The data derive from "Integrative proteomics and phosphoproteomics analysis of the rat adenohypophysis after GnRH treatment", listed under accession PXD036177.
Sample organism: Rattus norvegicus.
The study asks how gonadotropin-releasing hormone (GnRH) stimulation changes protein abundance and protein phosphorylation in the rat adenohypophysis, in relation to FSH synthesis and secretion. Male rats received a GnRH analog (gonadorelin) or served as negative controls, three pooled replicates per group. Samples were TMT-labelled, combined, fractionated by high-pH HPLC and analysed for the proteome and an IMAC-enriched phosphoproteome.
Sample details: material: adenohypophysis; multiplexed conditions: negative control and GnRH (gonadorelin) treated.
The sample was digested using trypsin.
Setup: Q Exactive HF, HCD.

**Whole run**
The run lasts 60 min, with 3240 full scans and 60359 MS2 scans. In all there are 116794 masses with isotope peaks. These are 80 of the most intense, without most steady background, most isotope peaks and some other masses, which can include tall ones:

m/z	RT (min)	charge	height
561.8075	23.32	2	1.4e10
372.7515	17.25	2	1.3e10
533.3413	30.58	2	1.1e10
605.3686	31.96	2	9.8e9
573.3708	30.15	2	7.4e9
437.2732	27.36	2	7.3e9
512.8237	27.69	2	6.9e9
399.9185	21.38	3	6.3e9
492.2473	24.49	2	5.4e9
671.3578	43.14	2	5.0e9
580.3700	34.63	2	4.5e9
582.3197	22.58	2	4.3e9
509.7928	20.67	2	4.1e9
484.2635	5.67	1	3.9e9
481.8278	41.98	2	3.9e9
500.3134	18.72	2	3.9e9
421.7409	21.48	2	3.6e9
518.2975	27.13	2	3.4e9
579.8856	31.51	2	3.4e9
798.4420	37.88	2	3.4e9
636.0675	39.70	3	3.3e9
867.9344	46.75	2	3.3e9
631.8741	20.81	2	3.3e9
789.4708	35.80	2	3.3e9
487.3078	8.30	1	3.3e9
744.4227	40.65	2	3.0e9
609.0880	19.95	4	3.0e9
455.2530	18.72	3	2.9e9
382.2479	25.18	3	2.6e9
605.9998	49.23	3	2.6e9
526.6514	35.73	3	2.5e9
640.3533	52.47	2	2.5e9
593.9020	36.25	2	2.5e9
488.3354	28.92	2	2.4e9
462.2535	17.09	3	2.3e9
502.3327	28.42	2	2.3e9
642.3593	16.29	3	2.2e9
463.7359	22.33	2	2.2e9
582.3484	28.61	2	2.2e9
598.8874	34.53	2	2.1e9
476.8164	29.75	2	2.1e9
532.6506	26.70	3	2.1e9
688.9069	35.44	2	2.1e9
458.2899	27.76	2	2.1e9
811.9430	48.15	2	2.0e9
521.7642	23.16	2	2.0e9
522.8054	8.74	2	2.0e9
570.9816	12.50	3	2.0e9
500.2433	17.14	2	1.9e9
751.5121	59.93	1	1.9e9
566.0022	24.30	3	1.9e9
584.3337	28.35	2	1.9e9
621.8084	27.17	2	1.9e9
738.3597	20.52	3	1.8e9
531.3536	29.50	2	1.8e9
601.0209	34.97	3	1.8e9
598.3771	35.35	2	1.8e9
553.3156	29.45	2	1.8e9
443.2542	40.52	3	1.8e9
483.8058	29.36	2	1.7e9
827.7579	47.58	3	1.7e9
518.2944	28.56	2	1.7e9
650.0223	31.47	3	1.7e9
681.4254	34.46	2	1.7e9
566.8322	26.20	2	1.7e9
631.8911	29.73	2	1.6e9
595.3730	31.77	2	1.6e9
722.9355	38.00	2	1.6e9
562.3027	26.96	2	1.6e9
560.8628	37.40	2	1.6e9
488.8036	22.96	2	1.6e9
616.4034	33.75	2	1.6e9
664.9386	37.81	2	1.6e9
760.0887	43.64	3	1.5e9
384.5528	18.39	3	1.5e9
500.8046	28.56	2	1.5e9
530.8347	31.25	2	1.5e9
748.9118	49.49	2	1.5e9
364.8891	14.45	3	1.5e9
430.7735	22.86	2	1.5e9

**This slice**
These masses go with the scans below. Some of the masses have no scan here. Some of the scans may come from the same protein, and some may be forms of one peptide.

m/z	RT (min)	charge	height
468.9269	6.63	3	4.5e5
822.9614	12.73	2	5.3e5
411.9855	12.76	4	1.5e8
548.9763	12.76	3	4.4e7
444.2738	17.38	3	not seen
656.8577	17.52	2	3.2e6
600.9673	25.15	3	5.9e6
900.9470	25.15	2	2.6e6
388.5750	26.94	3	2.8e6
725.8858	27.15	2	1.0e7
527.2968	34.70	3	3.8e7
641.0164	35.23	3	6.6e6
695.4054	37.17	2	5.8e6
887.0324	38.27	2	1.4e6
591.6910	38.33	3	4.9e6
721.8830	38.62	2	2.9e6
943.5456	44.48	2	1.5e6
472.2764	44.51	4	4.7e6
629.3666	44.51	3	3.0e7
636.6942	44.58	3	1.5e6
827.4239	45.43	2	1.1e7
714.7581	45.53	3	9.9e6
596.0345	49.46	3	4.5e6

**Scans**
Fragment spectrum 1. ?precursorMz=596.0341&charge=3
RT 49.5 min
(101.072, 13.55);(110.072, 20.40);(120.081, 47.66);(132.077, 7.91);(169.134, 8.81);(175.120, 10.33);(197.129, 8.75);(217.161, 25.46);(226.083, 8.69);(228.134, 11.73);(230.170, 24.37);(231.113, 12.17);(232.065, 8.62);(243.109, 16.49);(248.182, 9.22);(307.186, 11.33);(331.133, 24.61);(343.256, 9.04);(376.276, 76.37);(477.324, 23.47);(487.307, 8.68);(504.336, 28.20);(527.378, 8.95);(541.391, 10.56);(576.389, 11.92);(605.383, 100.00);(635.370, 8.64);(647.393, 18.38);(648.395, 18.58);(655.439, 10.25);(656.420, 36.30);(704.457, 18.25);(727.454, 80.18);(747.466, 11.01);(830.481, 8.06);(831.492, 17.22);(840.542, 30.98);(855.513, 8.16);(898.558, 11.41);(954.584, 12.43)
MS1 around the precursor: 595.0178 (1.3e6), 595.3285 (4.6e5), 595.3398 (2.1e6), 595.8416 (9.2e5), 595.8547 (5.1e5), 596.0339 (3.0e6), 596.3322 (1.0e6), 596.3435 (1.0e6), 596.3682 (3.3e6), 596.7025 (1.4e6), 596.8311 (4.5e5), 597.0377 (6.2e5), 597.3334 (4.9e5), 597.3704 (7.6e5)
Potential peptides:
1. (+229.16)-LLAEALNQVTQK(+229.16) (0.99)
Protein: Protein kinase C delta type (Prkcd, P09215)
Fragment assignments:
(101.072, 13.55) Q immonium;(110.072, 20.40) ?;(120.081, 47.66) ?;(132.077, 7.91) ?;(169.134, 8.81) ?;(175.120, 10.33) ?;(197.129, 8.75) ?;(217.161, 25.46) ?;(226.083, 8.69) ?;(228.134, 11.73) int. LN;(230.170, 24.37) intact tag;(231.113, 12.17) ?;(232.065, 8.62) ?;(243.109, 16.49) int. NQ;(248.182, 9.22) ?;(307.186, 11.33) ?;(331.133, 24.61) ?;(343.256, 9.04) b1+;(376.276, 76.37) y1+;(477.324, 23.47) ?;(487.307, 8.68) y2-NH3+;(504.336, 28.20) y2+;(527.378, 8.95) b3+;(541.391, 10.56) ?;(576.389, 11.92) ?;(605.383, 100.00) y3+;(635.370, 8.64) ?;(647.393, 18.38) ?;(648.395, 18.58) ?;(655.439, 10.25) ?;(656.420, 36.30) b4+;(704.457, 18.25) y4+;(727.454, 80.18) b5+;(747.466, 11.01) ?;(830.481, 8.06) ?;(831.492, 17.22) ?;(840.542, 30.98) b6+;(855.513, 8.16) ?;(898.558, 11.41) ?;(954.584, 12.43) b7+

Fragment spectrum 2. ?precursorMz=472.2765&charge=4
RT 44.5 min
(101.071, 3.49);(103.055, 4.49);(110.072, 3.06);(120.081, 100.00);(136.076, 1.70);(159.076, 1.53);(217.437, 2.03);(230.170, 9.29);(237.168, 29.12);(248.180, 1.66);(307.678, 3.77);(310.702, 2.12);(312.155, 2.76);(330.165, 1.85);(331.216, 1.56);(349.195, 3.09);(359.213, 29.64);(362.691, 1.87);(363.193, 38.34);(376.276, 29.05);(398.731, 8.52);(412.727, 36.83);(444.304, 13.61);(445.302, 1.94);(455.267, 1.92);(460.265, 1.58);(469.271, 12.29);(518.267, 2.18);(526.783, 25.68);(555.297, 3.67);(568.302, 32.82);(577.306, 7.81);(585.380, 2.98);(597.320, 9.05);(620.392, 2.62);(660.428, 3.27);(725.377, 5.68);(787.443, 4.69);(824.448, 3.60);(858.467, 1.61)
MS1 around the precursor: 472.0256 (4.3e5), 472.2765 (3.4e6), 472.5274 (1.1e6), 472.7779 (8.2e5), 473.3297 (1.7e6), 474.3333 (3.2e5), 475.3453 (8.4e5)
Potential peptides:
1. (+229.16)-ETHQVLDTLFPK(+229.16) (0.99)
Protein: RUS family member 1 (Rusf1, Q499P8)
Fragment assignments:
(101.071, 3.49) Q immonium;(103.055, 4.49) ?;(110.072, 3.06) H immonium;(120.081, 100.00) F immonium;(136.076, 1.70) ?;(159.076, 1.53) ?;(217.437, 2.03) ?;(230.170, 9.29) intact tag;(237.168, 29.12) y2++;(248.180, 1.66) ?;(307.678, 3.77) ?;(310.702, 2.12) y3++;(312.155, 2.76) int. LDT-H2O;(330.165, 1.85) int. LDT;(331.216, 1.56) a1+;(349.195, 3.09) ?;(359.213, 29.64) b1+;(362.691, 1.87) ?;(363.193, 38.34) b4++;(376.276, 29.05) y1+;(398.731, 8.52) ?;(412.727, 36.83) b5++;(444.304, 13.61) ?;(445.302, 1.94) ?;(455.267, 1.92) ?;(460.265, 1.58) b2+;(469.271, 12.29) b6++;(518.267, 2.18) b7-NH3++;(526.783, 25.68) b7++;(555.297, 3.67) ?;(568.302, 32.82) b8-H2O++;(577.306, 7.81) b8++;(585.380, 2.98) ?;(597.320, 9.05) b3+;(620.392, 2.62) y3+;(660.428, 3.27) ?;(725.377, 5.68) b4+;(787.443, 4.69) ?;(824.448, 3.60) b5+;(858.467, 1.61) ?

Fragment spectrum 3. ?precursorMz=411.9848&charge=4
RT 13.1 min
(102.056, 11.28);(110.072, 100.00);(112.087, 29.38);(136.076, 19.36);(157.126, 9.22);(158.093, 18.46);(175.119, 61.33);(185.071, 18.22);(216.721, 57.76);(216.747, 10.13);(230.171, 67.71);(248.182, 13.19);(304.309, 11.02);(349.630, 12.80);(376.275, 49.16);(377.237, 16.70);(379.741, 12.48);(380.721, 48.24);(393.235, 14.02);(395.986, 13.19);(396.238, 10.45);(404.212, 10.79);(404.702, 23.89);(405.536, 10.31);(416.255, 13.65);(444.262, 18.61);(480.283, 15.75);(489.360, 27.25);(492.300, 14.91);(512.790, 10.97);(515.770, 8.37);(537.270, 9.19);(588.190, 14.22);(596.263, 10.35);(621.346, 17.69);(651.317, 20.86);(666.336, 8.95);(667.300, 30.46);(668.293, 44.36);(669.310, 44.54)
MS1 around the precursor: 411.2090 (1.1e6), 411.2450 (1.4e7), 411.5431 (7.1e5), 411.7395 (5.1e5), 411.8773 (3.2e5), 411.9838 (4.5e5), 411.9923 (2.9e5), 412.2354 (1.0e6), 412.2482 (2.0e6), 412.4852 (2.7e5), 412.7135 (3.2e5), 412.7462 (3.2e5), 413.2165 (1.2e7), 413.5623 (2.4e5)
Potential peptides:
1. (+229.16)-YVEHEERPK(+229.16) (0.99)
Protein: Heat shock 70 kDa protein 4L (Hspa4l, F7F2F3)
Fragment assignments:
(102.056, 11.28) E immonium;(110.072, 100.00) H immonium;(112.087, 29.38) R-NH3 immonium;(136.076, 19.36) Y immonium;(157.126, 9.22) ?;(158.093, 18.46) ?;(175.119, 61.33) ?;(185.071, 18.22) ?;(216.721, 57.76) ?;(216.747, 10.13) ?;(230.171, 67.71) intact tag;(248.182, 13.19) ?;(304.309, 11.02) ?;(349.630, 12.80) ?;(376.275, 49.16) y1+;(377.237, 16.70) ?;(379.741, 12.48) y4++;(380.721, 48.24) ?;(393.235, 14.02) b1+;(395.986, 13.19) ?;(396.238, 10.45) ?;(404.212, 10.79) ?;(404.702, 23.89) ?;(405.536, 10.31) ?;(416.255, 13.65) ?;(444.262, 18.61) y5++;(480.283, 15.75) ?;(489.360, 27.25) ?;(492.300, 14.91) b2+;(512.790, 10.97) y6++;(515.770, 8.37) ?;(537.270, 9.19) ?;(588.190, 14.22) ?;(596.263, 10.35) ?;(621.346, 17.69) b3+;(651.317, 20.86) ?;(666.336, 8.95) ?;(667.300, 30.46) ?;(668.293, 44.36) ?;(669.310, 44.54) ?

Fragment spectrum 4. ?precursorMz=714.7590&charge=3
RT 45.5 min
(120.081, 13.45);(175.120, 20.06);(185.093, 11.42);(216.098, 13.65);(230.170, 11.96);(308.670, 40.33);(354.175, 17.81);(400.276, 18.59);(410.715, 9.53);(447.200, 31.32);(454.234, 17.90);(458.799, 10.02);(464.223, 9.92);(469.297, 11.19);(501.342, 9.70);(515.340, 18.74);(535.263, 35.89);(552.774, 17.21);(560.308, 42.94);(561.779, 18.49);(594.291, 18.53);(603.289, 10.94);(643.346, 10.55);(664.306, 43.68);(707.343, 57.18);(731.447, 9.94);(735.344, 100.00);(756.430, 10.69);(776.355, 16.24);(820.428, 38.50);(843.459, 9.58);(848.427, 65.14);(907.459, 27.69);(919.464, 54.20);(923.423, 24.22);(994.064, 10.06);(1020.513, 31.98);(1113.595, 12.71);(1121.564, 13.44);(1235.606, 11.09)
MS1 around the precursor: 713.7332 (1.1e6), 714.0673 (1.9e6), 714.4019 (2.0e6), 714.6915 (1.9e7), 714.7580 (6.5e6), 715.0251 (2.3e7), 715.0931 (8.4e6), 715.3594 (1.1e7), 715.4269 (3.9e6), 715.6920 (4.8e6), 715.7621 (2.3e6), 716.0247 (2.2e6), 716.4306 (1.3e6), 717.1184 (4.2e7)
Potential peptides:
1. (+229.16)-LK(+229.16)ESLPIEVDQLSGR (0.90)
Protein: Oxidation resistance protein 1 (Oxr1, Q4V8B0)
Fragment assignments:
(120.081, 13.45) ?;(175.120, 20.06) y1+;(185.093, 11.42) ?;(216.098, 13.65) ?;(230.170, 11.96) intact tag;(308.670, 40.33) ?;(354.175, 17.81) ?;(400.276, 18.59) ?;(410.715, 9.53) ?;(447.200, 31.32) ?;(454.234, 17.90) ?;(458.799, 10.02) b4++;(464.223, 9.92) ?;(469.297, 11.19) ?;(501.342, 9.70) ?;(515.340, 18.74) b5++;(535.263, 35.89) ?;(552.774, 17.21) ?;(560.308, 42.94) ?;(561.779, 18.49) ?;(594.291, 18.53) ?;(603.289, 10.94) ?;(643.346, 10.55) ?;(664.306, 43.68) ?;(707.343, 57.18) ?;(731.447, 9.94) ?;(735.344, 100.00) ?;(756.430, 10.69) ?;(776.355, 16.24) ?;(820.428, 38.50) ?;(843.459, 9.58) ?;(848.427, 65.14) ?;(907.459, 27.69) ?;(919.464, 54.20) ?;(923.423, 24.22) ?;(994.064, 10.06) ?;(1020.513, 31.98) ?;(1113.595, 12.71) y10+;(1121.564, 13.44) ?;(1235.606, 11.09) ?

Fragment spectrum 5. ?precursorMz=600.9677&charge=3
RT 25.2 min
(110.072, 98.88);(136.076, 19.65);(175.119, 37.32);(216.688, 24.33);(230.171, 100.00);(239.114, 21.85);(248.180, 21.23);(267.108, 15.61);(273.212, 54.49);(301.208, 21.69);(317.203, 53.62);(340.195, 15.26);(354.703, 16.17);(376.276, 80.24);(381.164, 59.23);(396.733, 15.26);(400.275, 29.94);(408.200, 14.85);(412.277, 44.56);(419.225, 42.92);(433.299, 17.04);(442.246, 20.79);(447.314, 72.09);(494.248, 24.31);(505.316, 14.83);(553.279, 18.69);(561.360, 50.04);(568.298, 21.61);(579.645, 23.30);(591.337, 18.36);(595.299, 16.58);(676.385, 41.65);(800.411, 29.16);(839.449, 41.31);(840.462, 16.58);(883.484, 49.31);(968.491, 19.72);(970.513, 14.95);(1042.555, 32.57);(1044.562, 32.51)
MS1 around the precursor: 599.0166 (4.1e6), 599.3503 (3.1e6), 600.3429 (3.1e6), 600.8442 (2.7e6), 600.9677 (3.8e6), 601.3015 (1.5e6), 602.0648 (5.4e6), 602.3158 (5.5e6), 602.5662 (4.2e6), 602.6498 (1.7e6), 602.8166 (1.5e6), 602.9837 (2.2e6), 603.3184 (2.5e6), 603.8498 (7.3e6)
Potential peptides:
1. (+229.16)-C(+47.98)LTTHEYDGQK(+229.16) (0.90)
Protein: Flavin reductase (NADPH) (Blvrb, A0A8I5ZUN1)
Fragment assignments:
(110.072, 98.88) H immonium;(136.076, 19.65) Y immonium;(175.119, 37.32) ?;(216.688, 24.33) ?;(230.171, 100.00) intact tag;(239.114, 21.85) ?;(248.180, 21.23) ?;(267.108, 15.61) ?;(273.212, 54.49) ?;(301.208, 21.69) ?;(317.203, 53.62) ?;(340.195, 15.26) ?;(354.703, 16.17) ?;(376.276, 80.24) y1+;(381.164, 59.23) b1+;(396.733, 15.26) ?;(400.275, 29.94) ?;(408.200, 14.85) b5-H2O++;(412.277, 44.56) ?;(419.225, 42.92) ?;(433.299, 17.04) ?;(442.246, 20.79) ?;(447.314, 72.09) ?;(494.248, 24.31) b2+;(505.316, 14.83) ?;(553.279, 18.69) y7++;(561.360, 50.04) y3+;(568.298, 21.61) ?;(579.645, 23.30) ?;(591.337, 18.36) ?;(595.299, 16.58) b3+;(676.385, 41.65) y4+;(800.411, 29.16) ?;(839.449, 41.31) y5+;(840.462, 16.58) ?;(883.484, 49.31) ?;(968.491, 19.72) y6+;(970.513, 14.95) ?;(1042.555, 32.57) ?;(1044.562, 32.51) ?

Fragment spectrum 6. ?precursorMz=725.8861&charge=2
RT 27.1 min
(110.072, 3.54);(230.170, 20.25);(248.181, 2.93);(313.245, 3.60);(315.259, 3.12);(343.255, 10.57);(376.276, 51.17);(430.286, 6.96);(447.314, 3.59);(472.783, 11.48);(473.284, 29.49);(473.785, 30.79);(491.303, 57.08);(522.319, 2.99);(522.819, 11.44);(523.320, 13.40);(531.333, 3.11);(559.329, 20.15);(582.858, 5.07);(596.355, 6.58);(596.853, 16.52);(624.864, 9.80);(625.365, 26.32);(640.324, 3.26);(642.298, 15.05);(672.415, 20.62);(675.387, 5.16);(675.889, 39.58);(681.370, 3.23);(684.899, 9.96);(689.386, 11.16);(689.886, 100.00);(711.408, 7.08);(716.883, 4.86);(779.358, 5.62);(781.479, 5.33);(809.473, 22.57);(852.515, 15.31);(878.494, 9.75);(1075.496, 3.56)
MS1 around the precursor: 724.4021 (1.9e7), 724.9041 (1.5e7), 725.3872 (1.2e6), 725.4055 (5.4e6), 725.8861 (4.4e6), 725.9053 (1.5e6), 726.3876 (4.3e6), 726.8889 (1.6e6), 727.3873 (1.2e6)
Potential peptides:
1. (+229.16)-LSEEEEEK(+229.16) (0.35)
Protein: ADAM metallopeptidase domain 21 (Adam21, A0A0G2K0E8), if the peptide is right
Fragment assignments:
(110.072, 3.54) ?;(230.170, 20.25) intact tag;(248.181, 2.93) ?;(313.245, 3.60) ?;(315.259, 3.12) a1+;(343.255, 10.57) b1+;(376.276, 51.17) y1+;(430.286, 6.96) b2+;(447.314, 3.59) ?;(472.783, 11.48) ?;(473.284, 29.49) ?;(473.785, 30.79) ?;(491.303, 57.08) ?;(522.319, 2.99) ?;(522.819, 11.44) ?;(523.320, 13.40) ?;(531.333, 3.11) a3+;(559.329, 20.15) b3+;(582.858, 5.07) ?;(596.355, 6.58) ?;(596.853, 16.52) ?;(624.864, 9.80) ?;(625.365, 26.32) ?;(640.324, 3.26) ?;(642.298, 15.05) ?;(672.415, 20.62) ?;(675.387, 5.16) ?;(675.889, 39.58) ?;(681.370, 3.23) ?;(684.899, 9.96) ?;(689.386, 11.16) ?;(689.886, 100.00) ?;(711.408, 7.08) ?;(716.883, 4.86) precursor-H2O++;(779.358, 5.62) ?;(781.479, 5.33) ?;(809.473, 22.57) ?;(852.515, 15.31) ?;(878.494, 9.75) ?;(1075.496, 3.56) b7+

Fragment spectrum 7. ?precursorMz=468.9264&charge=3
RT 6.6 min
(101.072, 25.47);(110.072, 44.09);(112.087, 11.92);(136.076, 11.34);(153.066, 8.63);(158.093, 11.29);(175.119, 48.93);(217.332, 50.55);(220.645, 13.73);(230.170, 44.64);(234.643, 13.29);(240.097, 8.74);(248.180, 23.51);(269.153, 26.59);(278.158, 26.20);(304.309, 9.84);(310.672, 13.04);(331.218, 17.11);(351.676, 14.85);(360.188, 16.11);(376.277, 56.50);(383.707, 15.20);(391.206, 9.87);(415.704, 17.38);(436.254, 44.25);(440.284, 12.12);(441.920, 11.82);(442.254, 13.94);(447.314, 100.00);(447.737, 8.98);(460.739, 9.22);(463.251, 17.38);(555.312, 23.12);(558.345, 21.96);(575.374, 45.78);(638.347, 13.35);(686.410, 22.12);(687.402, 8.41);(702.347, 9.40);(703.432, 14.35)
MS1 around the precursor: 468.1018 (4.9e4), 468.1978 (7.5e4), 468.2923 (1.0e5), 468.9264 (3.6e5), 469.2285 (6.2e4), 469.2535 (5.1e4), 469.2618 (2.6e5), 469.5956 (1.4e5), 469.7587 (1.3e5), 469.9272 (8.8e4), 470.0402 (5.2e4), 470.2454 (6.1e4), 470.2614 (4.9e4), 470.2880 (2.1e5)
Potential peptides:
1. (+229.16)-THSM(+15.99)QQAK(+229.16) (0.99)
Protein: Oxidation resistance protein 1 (Oxr1, Q4V8B0)
Fragment assignments:
(101.072, 25.47) Q immonium;(110.072, 44.09) H immonium;(112.087, 11.92) ?;(136.076, 11.34) ?;(153.066, 8.63) ?;(158.093, 11.29) ?;(175.119, 48.93) ?;(217.332, 50.55) ?;(220.645, 13.73) ?;(230.170, 44.64) intact tag;(234.643, 13.29) b2++;(240.097, 8.74) ?;(248.180, 23.51) ?;(269.153, 26.59) b3-H2O++;(278.158, 26.20) b3++;(304.309, 9.84) ?;(310.672, 13.04) ?;(331.218, 17.11) b1+;(351.676, 14.85) b4++;(360.188, 16.11) ?;(376.277, 56.50) y1+;(383.707, 15.20) ?;(391.206, 9.87) ?;(415.704, 17.38) b5++;(436.254, 44.25) ?;(440.284, 12.12) a2+;(441.920, 11.82) ?;(442.254, 13.94) ?;(447.314, 100.00) y2+;(447.737, 8.98) ?;(460.739, 9.22) y6-NH3++;(463.251, 17.38) precursor-NH3+++;(555.312, 23.12) b3+;(558.345, 21.96) y3-NH3+;(575.374, 45.78) y3+;(638.347, 13.35) b4-CH4SO+;(686.410, 22.12) y4-NH3+;(687.402, 8.41) ?;(702.347, 9.40) b4+;(703.432, 14.35) y4+

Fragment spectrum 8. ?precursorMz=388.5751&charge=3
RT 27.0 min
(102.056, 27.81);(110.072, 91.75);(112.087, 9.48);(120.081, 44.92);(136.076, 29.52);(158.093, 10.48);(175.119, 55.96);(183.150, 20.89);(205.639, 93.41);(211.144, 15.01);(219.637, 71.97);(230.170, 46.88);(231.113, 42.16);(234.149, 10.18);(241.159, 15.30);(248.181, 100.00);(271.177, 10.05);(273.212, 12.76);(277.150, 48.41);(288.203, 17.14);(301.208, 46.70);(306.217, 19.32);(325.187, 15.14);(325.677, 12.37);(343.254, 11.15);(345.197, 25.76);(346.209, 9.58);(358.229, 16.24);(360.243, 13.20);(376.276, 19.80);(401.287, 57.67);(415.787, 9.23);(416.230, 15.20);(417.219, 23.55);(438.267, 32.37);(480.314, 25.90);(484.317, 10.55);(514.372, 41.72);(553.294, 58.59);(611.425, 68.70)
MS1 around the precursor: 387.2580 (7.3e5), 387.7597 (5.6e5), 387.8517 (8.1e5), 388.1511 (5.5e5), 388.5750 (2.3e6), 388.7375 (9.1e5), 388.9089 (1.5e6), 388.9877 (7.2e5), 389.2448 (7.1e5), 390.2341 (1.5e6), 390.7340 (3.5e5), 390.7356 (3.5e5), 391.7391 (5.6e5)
Potential peptides:
1. (+229.16)-AHDPLLLR (0.99)
Protein: Crystallin beta-gamma domain containing 3 (Crybg3, M0RDY6)
Fragment assignments:
(102.056, 27.81) ?;(110.072, 91.75) H immonium;(112.087, 9.48) R-NH3 immonium;(120.081, 44.92) ?;(136.076, 29.52) ?;(158.093, 10.48) y1-NH3+;(175.119, 55.96) y1+;(183.150, 20.89) int. PL-CO;(205.639, 93.41) ?;(211.144, 15.01) int. PL;(219.637, 71.97) b2++;(230.170, 46.88) intact tag;(231.113, 42.16) ?;(234.149, 10.18) ?;(241.159, 15.30) ?;(248.181, 100.00) ?;(271.177, 10.05) y2-NH3+;(273.212, 12.76) a1+;(277.150, 48.41) b3++;(288.203, 17.14) y2+;(301.208, 46.70) b1+;(306.217, 19.32) y5++;(325.187, 15.14) ?;(325.677, 12.37) b4++;(343.254, 11.15) ?;(345.197, 25.76) ?;(346.209, 9.58) ?;(358.229, 16.24) ?;(360.243, 13.20) ?;(376.276, 19.80) ?;(401.287, 57.67) y3+;(415.787, 9.23) ?;(416.230, 15.20) ?;(417.219, 23.55) ?;(438.267, 32.37) b2+;(480.314, 25.90) ?;(484.317, 10.55) ?;(514.372, 41.72) y4+;(553.294, 58.59) b3+;(611.425, 68.70) y5+

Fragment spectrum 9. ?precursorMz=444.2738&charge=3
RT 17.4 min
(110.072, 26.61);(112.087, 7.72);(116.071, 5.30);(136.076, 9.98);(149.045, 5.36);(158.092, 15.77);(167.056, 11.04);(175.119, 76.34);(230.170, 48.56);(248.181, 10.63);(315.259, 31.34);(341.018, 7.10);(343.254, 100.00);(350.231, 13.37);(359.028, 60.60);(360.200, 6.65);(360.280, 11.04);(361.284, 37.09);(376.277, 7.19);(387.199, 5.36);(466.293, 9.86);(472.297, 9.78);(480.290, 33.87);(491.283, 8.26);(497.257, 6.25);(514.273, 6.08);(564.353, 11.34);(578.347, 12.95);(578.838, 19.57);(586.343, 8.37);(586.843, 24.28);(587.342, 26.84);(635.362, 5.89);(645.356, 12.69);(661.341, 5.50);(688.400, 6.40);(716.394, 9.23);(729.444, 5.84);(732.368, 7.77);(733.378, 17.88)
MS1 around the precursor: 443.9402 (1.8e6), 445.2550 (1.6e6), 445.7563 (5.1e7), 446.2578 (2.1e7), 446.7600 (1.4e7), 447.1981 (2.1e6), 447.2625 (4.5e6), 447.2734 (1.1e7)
Potential peptides: unknown

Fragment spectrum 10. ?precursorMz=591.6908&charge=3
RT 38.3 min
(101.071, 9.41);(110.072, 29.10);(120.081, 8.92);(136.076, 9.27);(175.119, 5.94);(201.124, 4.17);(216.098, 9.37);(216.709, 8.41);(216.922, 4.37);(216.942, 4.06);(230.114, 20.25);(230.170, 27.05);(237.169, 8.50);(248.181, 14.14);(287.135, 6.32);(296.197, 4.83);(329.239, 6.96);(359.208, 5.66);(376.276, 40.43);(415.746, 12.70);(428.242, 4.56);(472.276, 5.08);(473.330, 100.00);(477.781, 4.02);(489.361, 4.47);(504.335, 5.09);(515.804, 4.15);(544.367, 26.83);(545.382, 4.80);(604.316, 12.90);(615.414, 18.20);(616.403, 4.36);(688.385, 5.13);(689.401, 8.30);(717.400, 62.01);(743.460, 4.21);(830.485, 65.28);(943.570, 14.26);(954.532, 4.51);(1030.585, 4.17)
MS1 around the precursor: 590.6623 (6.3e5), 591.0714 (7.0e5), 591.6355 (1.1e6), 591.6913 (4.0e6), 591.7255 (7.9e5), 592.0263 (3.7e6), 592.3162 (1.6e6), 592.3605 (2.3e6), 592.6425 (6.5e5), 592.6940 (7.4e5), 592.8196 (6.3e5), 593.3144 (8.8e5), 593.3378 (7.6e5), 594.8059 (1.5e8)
Potential peptides:
1. (+229.16)-ETSGIILSQAAPK(+229.16) (0.99)
Protein: 11-beta-hydroxysteroid dehydrogenase 1 (Hsd11b1, P16232)
Fragment assignments:
(101.071, 9.41) Q immonium;(110.072, 29.10) ?;(120.081, 8.92) ?;(136.076, 9.27) ?;(175.119, 5.94) ?;(201.124, 4.17) int. LS;(216.098, 9.37) int. SQ;(216.709, 8.41) ?;(216.922, 4.37) ?;(216.942, 4.06) ?;(230.114, 20.25) ?;(230.170, 27.05) intact tag;(237.169, 8.50) y2++;(248.181, 14.14) ?;(287.135, 6.32) int. SQA;(296.197, 4.83) ?;(329.239, 6.96) ?;(359.208, 5.66) ?;(376.276, 40.43) y1+;(415.746, 12.70) ?;(428.242, 4.56) ?;(472.276, 5.08) ?;(473.330, 100.00) y2+;(477.781, 4.02) ?;(489.361, 4.47) ?;(504.335, 5.09) ?;(515.804, 4.15) ?;(544.367, 26.83) y3+;(545.382, 4.80) ?;(604.316, 12.90) b4+;(615.414, 18.20) ?;(616.403, 4.36) ?;(688.385, 5.13) ?;(689.401, 8.30) a5+;(717.400, 62.01) b5+;(743.460, 4.21) y5+;(830.485, 65.28) b6+;(943.570, 14.26) b7+;(954.532, 4.51) ?;(1030.585, 4.17) ?

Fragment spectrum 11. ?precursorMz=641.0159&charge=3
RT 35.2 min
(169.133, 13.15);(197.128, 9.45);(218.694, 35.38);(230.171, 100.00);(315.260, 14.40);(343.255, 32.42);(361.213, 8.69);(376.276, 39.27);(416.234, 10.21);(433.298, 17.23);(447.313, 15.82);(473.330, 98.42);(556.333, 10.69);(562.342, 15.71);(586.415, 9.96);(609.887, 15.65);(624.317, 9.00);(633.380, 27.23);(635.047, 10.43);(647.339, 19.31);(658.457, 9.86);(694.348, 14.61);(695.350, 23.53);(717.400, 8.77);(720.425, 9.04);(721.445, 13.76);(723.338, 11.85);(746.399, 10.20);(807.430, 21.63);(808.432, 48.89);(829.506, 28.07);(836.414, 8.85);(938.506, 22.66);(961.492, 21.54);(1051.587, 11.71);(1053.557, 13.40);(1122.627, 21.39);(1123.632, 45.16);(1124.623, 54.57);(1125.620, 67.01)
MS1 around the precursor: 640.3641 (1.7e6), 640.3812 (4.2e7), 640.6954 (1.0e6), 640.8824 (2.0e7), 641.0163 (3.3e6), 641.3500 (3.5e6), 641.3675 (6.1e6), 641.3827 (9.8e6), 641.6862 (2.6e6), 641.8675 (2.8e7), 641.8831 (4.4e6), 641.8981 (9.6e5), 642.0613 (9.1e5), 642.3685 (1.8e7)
Potential peptides:
1. (+229.16)-GVTC(+57.02)VSQMPVAEGK(+229.16) (0.99)
Protein: Mediator of RNA polymerase II transcription subunit 20 (Med20, Q5XIE9)
Fragment assignments:
(169.133, 13.15) ?;(197.128, 9.45) ?;(218.694, 35.38) ?;(230.171, 100.00) intact tag;(315.260, 14.40) ?;(343.255, 32.42) ?;(361.213, 8.69) ?;(376.276, 39.27) y1+;(416.234, 10.21) ?;(433.298, 17.23) y2+;(447.313, 15.82) ?;(473.330, 98.42) ?;(556.333, 10.69) ?;(562.342, 15.71) y3+;(586.415, 9.96) ?;(609.887, 15.65) ?;(624.317, 9.00) ?;(633.380, 27.23) y4+;(635.047, 10.43) ?;(647.339, 19.31) b4+;(658.457, 9.86) ?;(694.348, 14.61) ?;(695.350, 23.53) ?;(717.400, 8.77) ?;(720.425, 9.04) ?;(721.445, 13.76) ?;(723.338, 11.85) ?;(746.399, 10.20) b5+;(807.430, 21.63) ?;(808.432, 48.89) ?;(829.506, 28.07) y6+;(836.414, 8.85) ?;(938.506, 22.66) ?;(961.492, 21.54) b7+;(1051.587, 11.71) ?;(1053.557, 13.40) ?;(1122.627, 21.39) ?;(1123.632, 45.16) ?;(1124.623, 54.57) ?;(1125.620, 67.01) ?

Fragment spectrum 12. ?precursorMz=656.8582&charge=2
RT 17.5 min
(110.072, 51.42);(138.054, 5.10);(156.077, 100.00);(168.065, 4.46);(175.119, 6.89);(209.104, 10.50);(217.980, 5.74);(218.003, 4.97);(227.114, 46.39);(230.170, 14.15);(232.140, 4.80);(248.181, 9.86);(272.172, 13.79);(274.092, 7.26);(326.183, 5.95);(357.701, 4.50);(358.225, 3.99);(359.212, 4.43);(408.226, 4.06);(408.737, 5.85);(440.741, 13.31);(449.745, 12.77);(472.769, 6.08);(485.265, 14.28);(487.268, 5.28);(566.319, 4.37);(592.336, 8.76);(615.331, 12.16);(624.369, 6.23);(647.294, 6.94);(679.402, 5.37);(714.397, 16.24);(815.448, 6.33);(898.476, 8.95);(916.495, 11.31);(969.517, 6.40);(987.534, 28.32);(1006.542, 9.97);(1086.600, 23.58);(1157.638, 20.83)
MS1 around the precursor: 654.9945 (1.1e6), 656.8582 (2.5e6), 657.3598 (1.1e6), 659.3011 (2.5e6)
Potential peptides:
1. (+229.16)-QEQVTTAVAH (0.99)
Protein: Calcium homeostasis endoplasmic reticulum protein (Cherp, D3ZAX5)
Fragment assignments:
(110.072, 51.42) H immonium;(138.054, 5.10) ?;(156.077, 100.00) y1+;(168.065, 4.46) ?;(175.119, 6.89) ?;(209.104, 10.50) y2-H2O+;(217.980, 5.74) ?;(218.003, 4.97) ?;(227.114, 46.39) y2+;(230.170, 14.15) intact tag;(232.140, 4.80) ?;(248.181, 9.86) ?;(272.172, 13.79) ?;(274.092, 7.26) ?;(326.183, 5.95) y3+;(357.701, 4.50) ?;(358.225, 3.99) b1+;(359.212, 4.43) ?;(408.226, 4.06) ?;(408.737, 5.85) ?;(440.741, 13.31) ?;(449.745, 12.77) ?;(472.769, 6.08) ?;(485.265, 14.28) ?;(487.268, 5.28) b2+;(566.319, 4.37) ?;(592.336, 8.76) ?;(615.331, 12.16) b3+;(624.369, 6.23) ?;(647.294, 6.94) ?;(679.402, 5.37) ?;(714.397, 16.24) b4+;(815.448, 6.33) b5+;(898.476, 8.95) ?;(916.495, 11.31) b6+;(969.517, 6.40) b7-H2O+;(987.534, 28.32) b7+;(1006.542, 9.97) ?;(1086.600, 23.58) b8+;(1157.638, 20.83) b9+

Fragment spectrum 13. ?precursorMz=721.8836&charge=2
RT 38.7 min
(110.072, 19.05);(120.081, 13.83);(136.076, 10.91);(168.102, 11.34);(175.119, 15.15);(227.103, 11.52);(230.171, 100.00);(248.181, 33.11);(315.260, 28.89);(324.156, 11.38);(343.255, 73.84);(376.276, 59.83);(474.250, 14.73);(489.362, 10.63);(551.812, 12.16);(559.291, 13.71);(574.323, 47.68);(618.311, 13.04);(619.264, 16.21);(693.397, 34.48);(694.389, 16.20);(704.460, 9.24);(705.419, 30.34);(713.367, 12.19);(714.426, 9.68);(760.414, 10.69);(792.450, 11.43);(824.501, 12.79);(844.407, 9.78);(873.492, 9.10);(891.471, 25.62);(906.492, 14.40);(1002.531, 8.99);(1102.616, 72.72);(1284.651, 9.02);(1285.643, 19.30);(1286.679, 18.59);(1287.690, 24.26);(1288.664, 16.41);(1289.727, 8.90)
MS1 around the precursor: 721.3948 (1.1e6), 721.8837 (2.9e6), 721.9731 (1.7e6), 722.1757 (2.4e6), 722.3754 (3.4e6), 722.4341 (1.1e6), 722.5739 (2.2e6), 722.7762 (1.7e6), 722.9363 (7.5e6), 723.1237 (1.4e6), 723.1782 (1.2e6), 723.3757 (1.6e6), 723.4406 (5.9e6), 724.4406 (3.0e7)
Potential peptides:
1. (+229.16)-NC(+57.02)DGFLMK(+229.16) (0.85)
Protein: Iron-responsive element-binding protein 2 (Ireb2, Q62751)
Fragment assignments:
(110.072, 19.05) ?;(120.081, 13.83) F immonium;(136.076, 10.91) ?;(168.102, 11.34) ?;(175.119, 15.15) ?;(227.103, 11.52) ?;(230.171, 100.00) intact tag;(248.181, 33.11) ?;(315.260, 28.89) ?;(324.156, 11.38) ?;(343.255, 73.84) ?;(376.276, 59.83) y1+;(474.250, 14.73) ?;(489.362, 10.63) ?;(551.812, 12.16) ?;(559.291, 13.71) ?;(574.323, 47.68) ?;(618.311, 13.04) ?;(619.264, 16.21) b3+;(693.397, 34.48) ?;(694.389, 16.20) ?;(704.460, 9.24) ?;(705.419, 30.34) ?;(713.367, 12.19) precursor-NH3++;(714.426, 9.68) ?;(760.414, 10.69) ?;(792.450, 11.43) ?;(824.501, 12.79) y5+;(844.407, 9.78) ?;(873.492, 9.10) ?;(891.471, 25.62) ?;(906.492, 14.40) ?;(1002.531, 8.99) ?;(1102.616, 72.72) ?;(1284.651, 9.02) ?;(1285.643, 19.30) ?;(1286.679, 18.59) ?;(1287.690, 24.26) ?;(1288.664, 16.41) ?;(1289.727, 8.90) ?

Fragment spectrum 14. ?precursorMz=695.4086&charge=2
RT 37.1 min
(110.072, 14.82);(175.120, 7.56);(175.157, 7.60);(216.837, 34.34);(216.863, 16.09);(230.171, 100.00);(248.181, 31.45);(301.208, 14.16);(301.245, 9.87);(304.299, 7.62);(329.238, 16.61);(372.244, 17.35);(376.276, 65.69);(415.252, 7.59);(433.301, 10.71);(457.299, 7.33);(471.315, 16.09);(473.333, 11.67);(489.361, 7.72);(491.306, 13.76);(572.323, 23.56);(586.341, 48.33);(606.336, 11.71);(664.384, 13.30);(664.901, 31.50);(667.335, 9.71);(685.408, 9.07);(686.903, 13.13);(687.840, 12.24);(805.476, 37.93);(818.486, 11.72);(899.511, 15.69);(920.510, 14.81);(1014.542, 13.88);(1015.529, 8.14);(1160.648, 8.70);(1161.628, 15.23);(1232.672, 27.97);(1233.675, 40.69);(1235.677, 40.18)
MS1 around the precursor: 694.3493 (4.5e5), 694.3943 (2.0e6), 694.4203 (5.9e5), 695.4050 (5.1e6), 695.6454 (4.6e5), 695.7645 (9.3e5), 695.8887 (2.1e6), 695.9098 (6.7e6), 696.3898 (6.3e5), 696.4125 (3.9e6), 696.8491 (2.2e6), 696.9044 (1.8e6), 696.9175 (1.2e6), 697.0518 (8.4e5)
Potential peptides:
1. (+229.16)-VQDLVDDK(+229.16) (0.90)
Protein: NPR2-like, GATOR1 complex subunit (Nprl2, A0A8I5Y165)
Fragment assignments:
(110.072, 14.82) ?;(175.120, 7.56) ?;(175.157, 7.60) ?;(216.837, 34.34) ?;(216.863, 16.09) ?;(230.171, 100.00) intact tag;(248.181, 31.45) ?;(301.208, 14.16) ?;(301.245, 9.87) a1+;(304.299, 7.62) ?;(329.238, 16.61) b1+;(372.244, 17.35) ?;(376.276, 65.69) y1+;(415.252, 7.59) ?;(433.301, 10.71) ?;(457.299, 7.33) b2+;(471.315, 16.09) ?;(473.333, 11.67) ?;(489.361, 7.72) ?;(491.306, 13.76) y2+;(572.323, 23.56) b3+;(586.341, 48.33) ?;(606.336, 11.71) y3+;(664.384, 13.30) ?;(664.901, 31.50) ?;(667.335, 9.71) ?;(685.408, 9.07) b4+;(686.903, 13.13) precursor-NH3++;(687.840, 12.24) ?;(805.476, 37.93) ?;(818.486, 11.72) y5+;(899.511, 15.69) b6+;(920.510, 14.81) ?;(1014.542, 13.88) b7+;(1015.529, 8.14) ?;(1160.648, 8.70) ?;(1161.628, 15.23) ?;(1232.672, 27.97) ?;(1233.675, 40.69) ?;(1235.677, 40.18) ?

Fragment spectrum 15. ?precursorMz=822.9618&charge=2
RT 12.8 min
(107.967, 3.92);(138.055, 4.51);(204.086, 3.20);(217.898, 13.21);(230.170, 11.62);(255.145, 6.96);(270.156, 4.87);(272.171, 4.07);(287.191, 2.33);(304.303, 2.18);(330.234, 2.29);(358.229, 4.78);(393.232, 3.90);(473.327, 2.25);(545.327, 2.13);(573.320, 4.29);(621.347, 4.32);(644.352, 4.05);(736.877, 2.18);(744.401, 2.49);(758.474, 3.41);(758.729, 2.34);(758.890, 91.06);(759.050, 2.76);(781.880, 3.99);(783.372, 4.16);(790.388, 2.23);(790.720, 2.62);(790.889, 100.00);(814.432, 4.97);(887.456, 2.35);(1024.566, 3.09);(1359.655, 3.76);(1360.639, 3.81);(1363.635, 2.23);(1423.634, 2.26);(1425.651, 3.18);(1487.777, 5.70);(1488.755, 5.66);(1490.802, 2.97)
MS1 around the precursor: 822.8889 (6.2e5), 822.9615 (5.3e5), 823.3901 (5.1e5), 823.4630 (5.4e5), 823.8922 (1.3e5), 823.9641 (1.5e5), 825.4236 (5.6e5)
Potential peptides:
1. (+229.16)-YVEHEERPK(+229.16) (0.90)
Protein: Heat shock 70 kDa protein 4L (Hspa4l, F7F2F3)
Fragment assignments:
(107.967, 3.92) ?;(138.055, 4.51) ?;(204.086, 3.20) ?;(217.898, 13.21) ?;(230.170, 11.62) intact tag;(255.145, 6.96) ?;(270.156, 4.87) ?;(272.171, 4.07) ?;(287.191, 2.33) ?;(304.303, 2.18) ?;(330.234, 2.29) ?;(358.229, 4.78) ?;(393.232, 3.90) b1+;(473.327, 2.25) y2+;(545.327, 2.13) ?;(573.320, 4.29) ?;(621.347, 4.32) b3+;(644.352, 4.05) ?;(736.877, 2.18) ?;(744.401, 2.49) ?;(758.474, 3.41) y4+;(758.729, 2.34) ?;(758.890, 91.06) ?;(759.050, 2.76) ?;(781.880, 3.99) ?;(783.372, 4.16) ?;(790.388, 2.23) ?;(790.720, 2.62) ?;(790.889, 100.00) ?;(814.432, 4.97) precursor-NH3++;(887.456, 2.35) b5+;(1024.566, 3.09) y6+;(1359.655, 3.76) ?;(1360.639, 3.81) ?;(1363.635, 2.23) ?;(1423.634, 2.26) ?;(1425.651, 3.18) ?;(1487.777, 5.70) ?;(1488.755, 5.66) ?;(1490.802, 2.97) ?

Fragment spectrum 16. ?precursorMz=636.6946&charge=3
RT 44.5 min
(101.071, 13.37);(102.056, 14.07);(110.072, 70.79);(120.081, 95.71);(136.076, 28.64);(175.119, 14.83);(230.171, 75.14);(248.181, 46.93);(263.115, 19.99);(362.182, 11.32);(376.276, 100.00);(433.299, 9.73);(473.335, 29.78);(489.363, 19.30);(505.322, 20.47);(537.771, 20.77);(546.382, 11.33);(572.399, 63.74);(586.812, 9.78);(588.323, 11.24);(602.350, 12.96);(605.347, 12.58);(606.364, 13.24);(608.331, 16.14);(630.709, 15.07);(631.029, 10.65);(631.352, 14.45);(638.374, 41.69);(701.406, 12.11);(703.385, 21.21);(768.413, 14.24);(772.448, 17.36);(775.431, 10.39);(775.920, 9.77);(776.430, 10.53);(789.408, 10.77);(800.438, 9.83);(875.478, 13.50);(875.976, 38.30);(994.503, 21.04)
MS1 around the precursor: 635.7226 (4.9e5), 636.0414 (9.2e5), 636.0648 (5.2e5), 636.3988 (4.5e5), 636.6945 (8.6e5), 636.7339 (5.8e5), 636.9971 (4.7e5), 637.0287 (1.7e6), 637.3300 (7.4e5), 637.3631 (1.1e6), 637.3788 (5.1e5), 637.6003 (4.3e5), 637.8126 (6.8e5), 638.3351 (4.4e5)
Potential peptides: unassigned

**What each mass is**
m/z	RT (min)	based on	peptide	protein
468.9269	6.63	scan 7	(+229.16)-THSM(+15.99)QQAK(+229.16)	Oxr1
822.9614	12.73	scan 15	(+229.16)-YVEHEERPK(+229.16)	Hspa4l
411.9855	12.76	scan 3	(+229.16)-YVEHEERPK(+229.16)	Hspa4l
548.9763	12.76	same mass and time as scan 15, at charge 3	(+229.16)-YVEHEERPK(+229.16)	Hspa4l
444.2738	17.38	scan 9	unknown	-
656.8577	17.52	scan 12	(+229.16)-QEQVTTAVAH	Cherp
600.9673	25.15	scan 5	(+229.16)-C(+47.98)LTTHEYDGQK(+229.16)	Blvrb
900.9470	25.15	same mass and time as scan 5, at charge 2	(+229.16)-C(+47.98)LTTHEYDGQK(+229.16)	Blvrb
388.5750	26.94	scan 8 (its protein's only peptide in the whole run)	(+229.16)-AHDPLLLR	Crybg3 (rests on one peptide)
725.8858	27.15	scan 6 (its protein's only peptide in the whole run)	(+229.16)-LSEEEEEK(+229.16) (only a guess)	Adam21, if the peptide is right (rests on one peptide)
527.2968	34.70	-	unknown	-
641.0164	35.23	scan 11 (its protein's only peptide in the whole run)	(+229.16)-GVTC(+57.02)VSQMPVAEGK(+229.16)	Med20 (rests on one peptide)
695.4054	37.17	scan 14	(+229.16)-VQDLVDDK(+229.16)	Nprl2
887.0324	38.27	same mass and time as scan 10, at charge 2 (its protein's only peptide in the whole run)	(+229.16)-ETSGIILSQAAPK(+229.16)	Hsd11b1 (rests on one peptide)
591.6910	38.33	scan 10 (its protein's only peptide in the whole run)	(+229.16)-ETSGIILSQAAPK(+229.16)	Hsd11b1 (rests on one peptide)
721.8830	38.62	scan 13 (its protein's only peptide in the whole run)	(+229.16)-NC(+57.02)DGFLMK(+229.16)	Ireb2 (rests on one peptide)
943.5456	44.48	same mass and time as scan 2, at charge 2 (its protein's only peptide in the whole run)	(+229.16)-ETHQVLDTLFPK(+229.16)	Rusf1 (rests on one peptide)
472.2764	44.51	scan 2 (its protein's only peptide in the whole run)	(+229.16)-ETHQVLDTLFPK(+229.16)	Rusf1 (rests on one peptide)
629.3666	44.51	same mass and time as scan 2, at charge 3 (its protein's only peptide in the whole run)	(+229.16)-ETHQVLDTLFPK(+229.16)	Rusf1 (rests on one peptide)
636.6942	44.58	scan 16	unknown	-
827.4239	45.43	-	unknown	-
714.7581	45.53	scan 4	(+229.16)-LK(+229.16)ESLPIEVDQLSGR	Oxr1
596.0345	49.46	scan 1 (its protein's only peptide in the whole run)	(+229.16)-LLAEALNQVTQK(+229.16)	Prkcd (rests on one peptide)

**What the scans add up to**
- Scans 4 and 7: 2 peptides of Oxidation resistance protein 1 (Oxr1, Q4V8B0). These scans cover residues 275-289 and 501-508 of its 839 residues.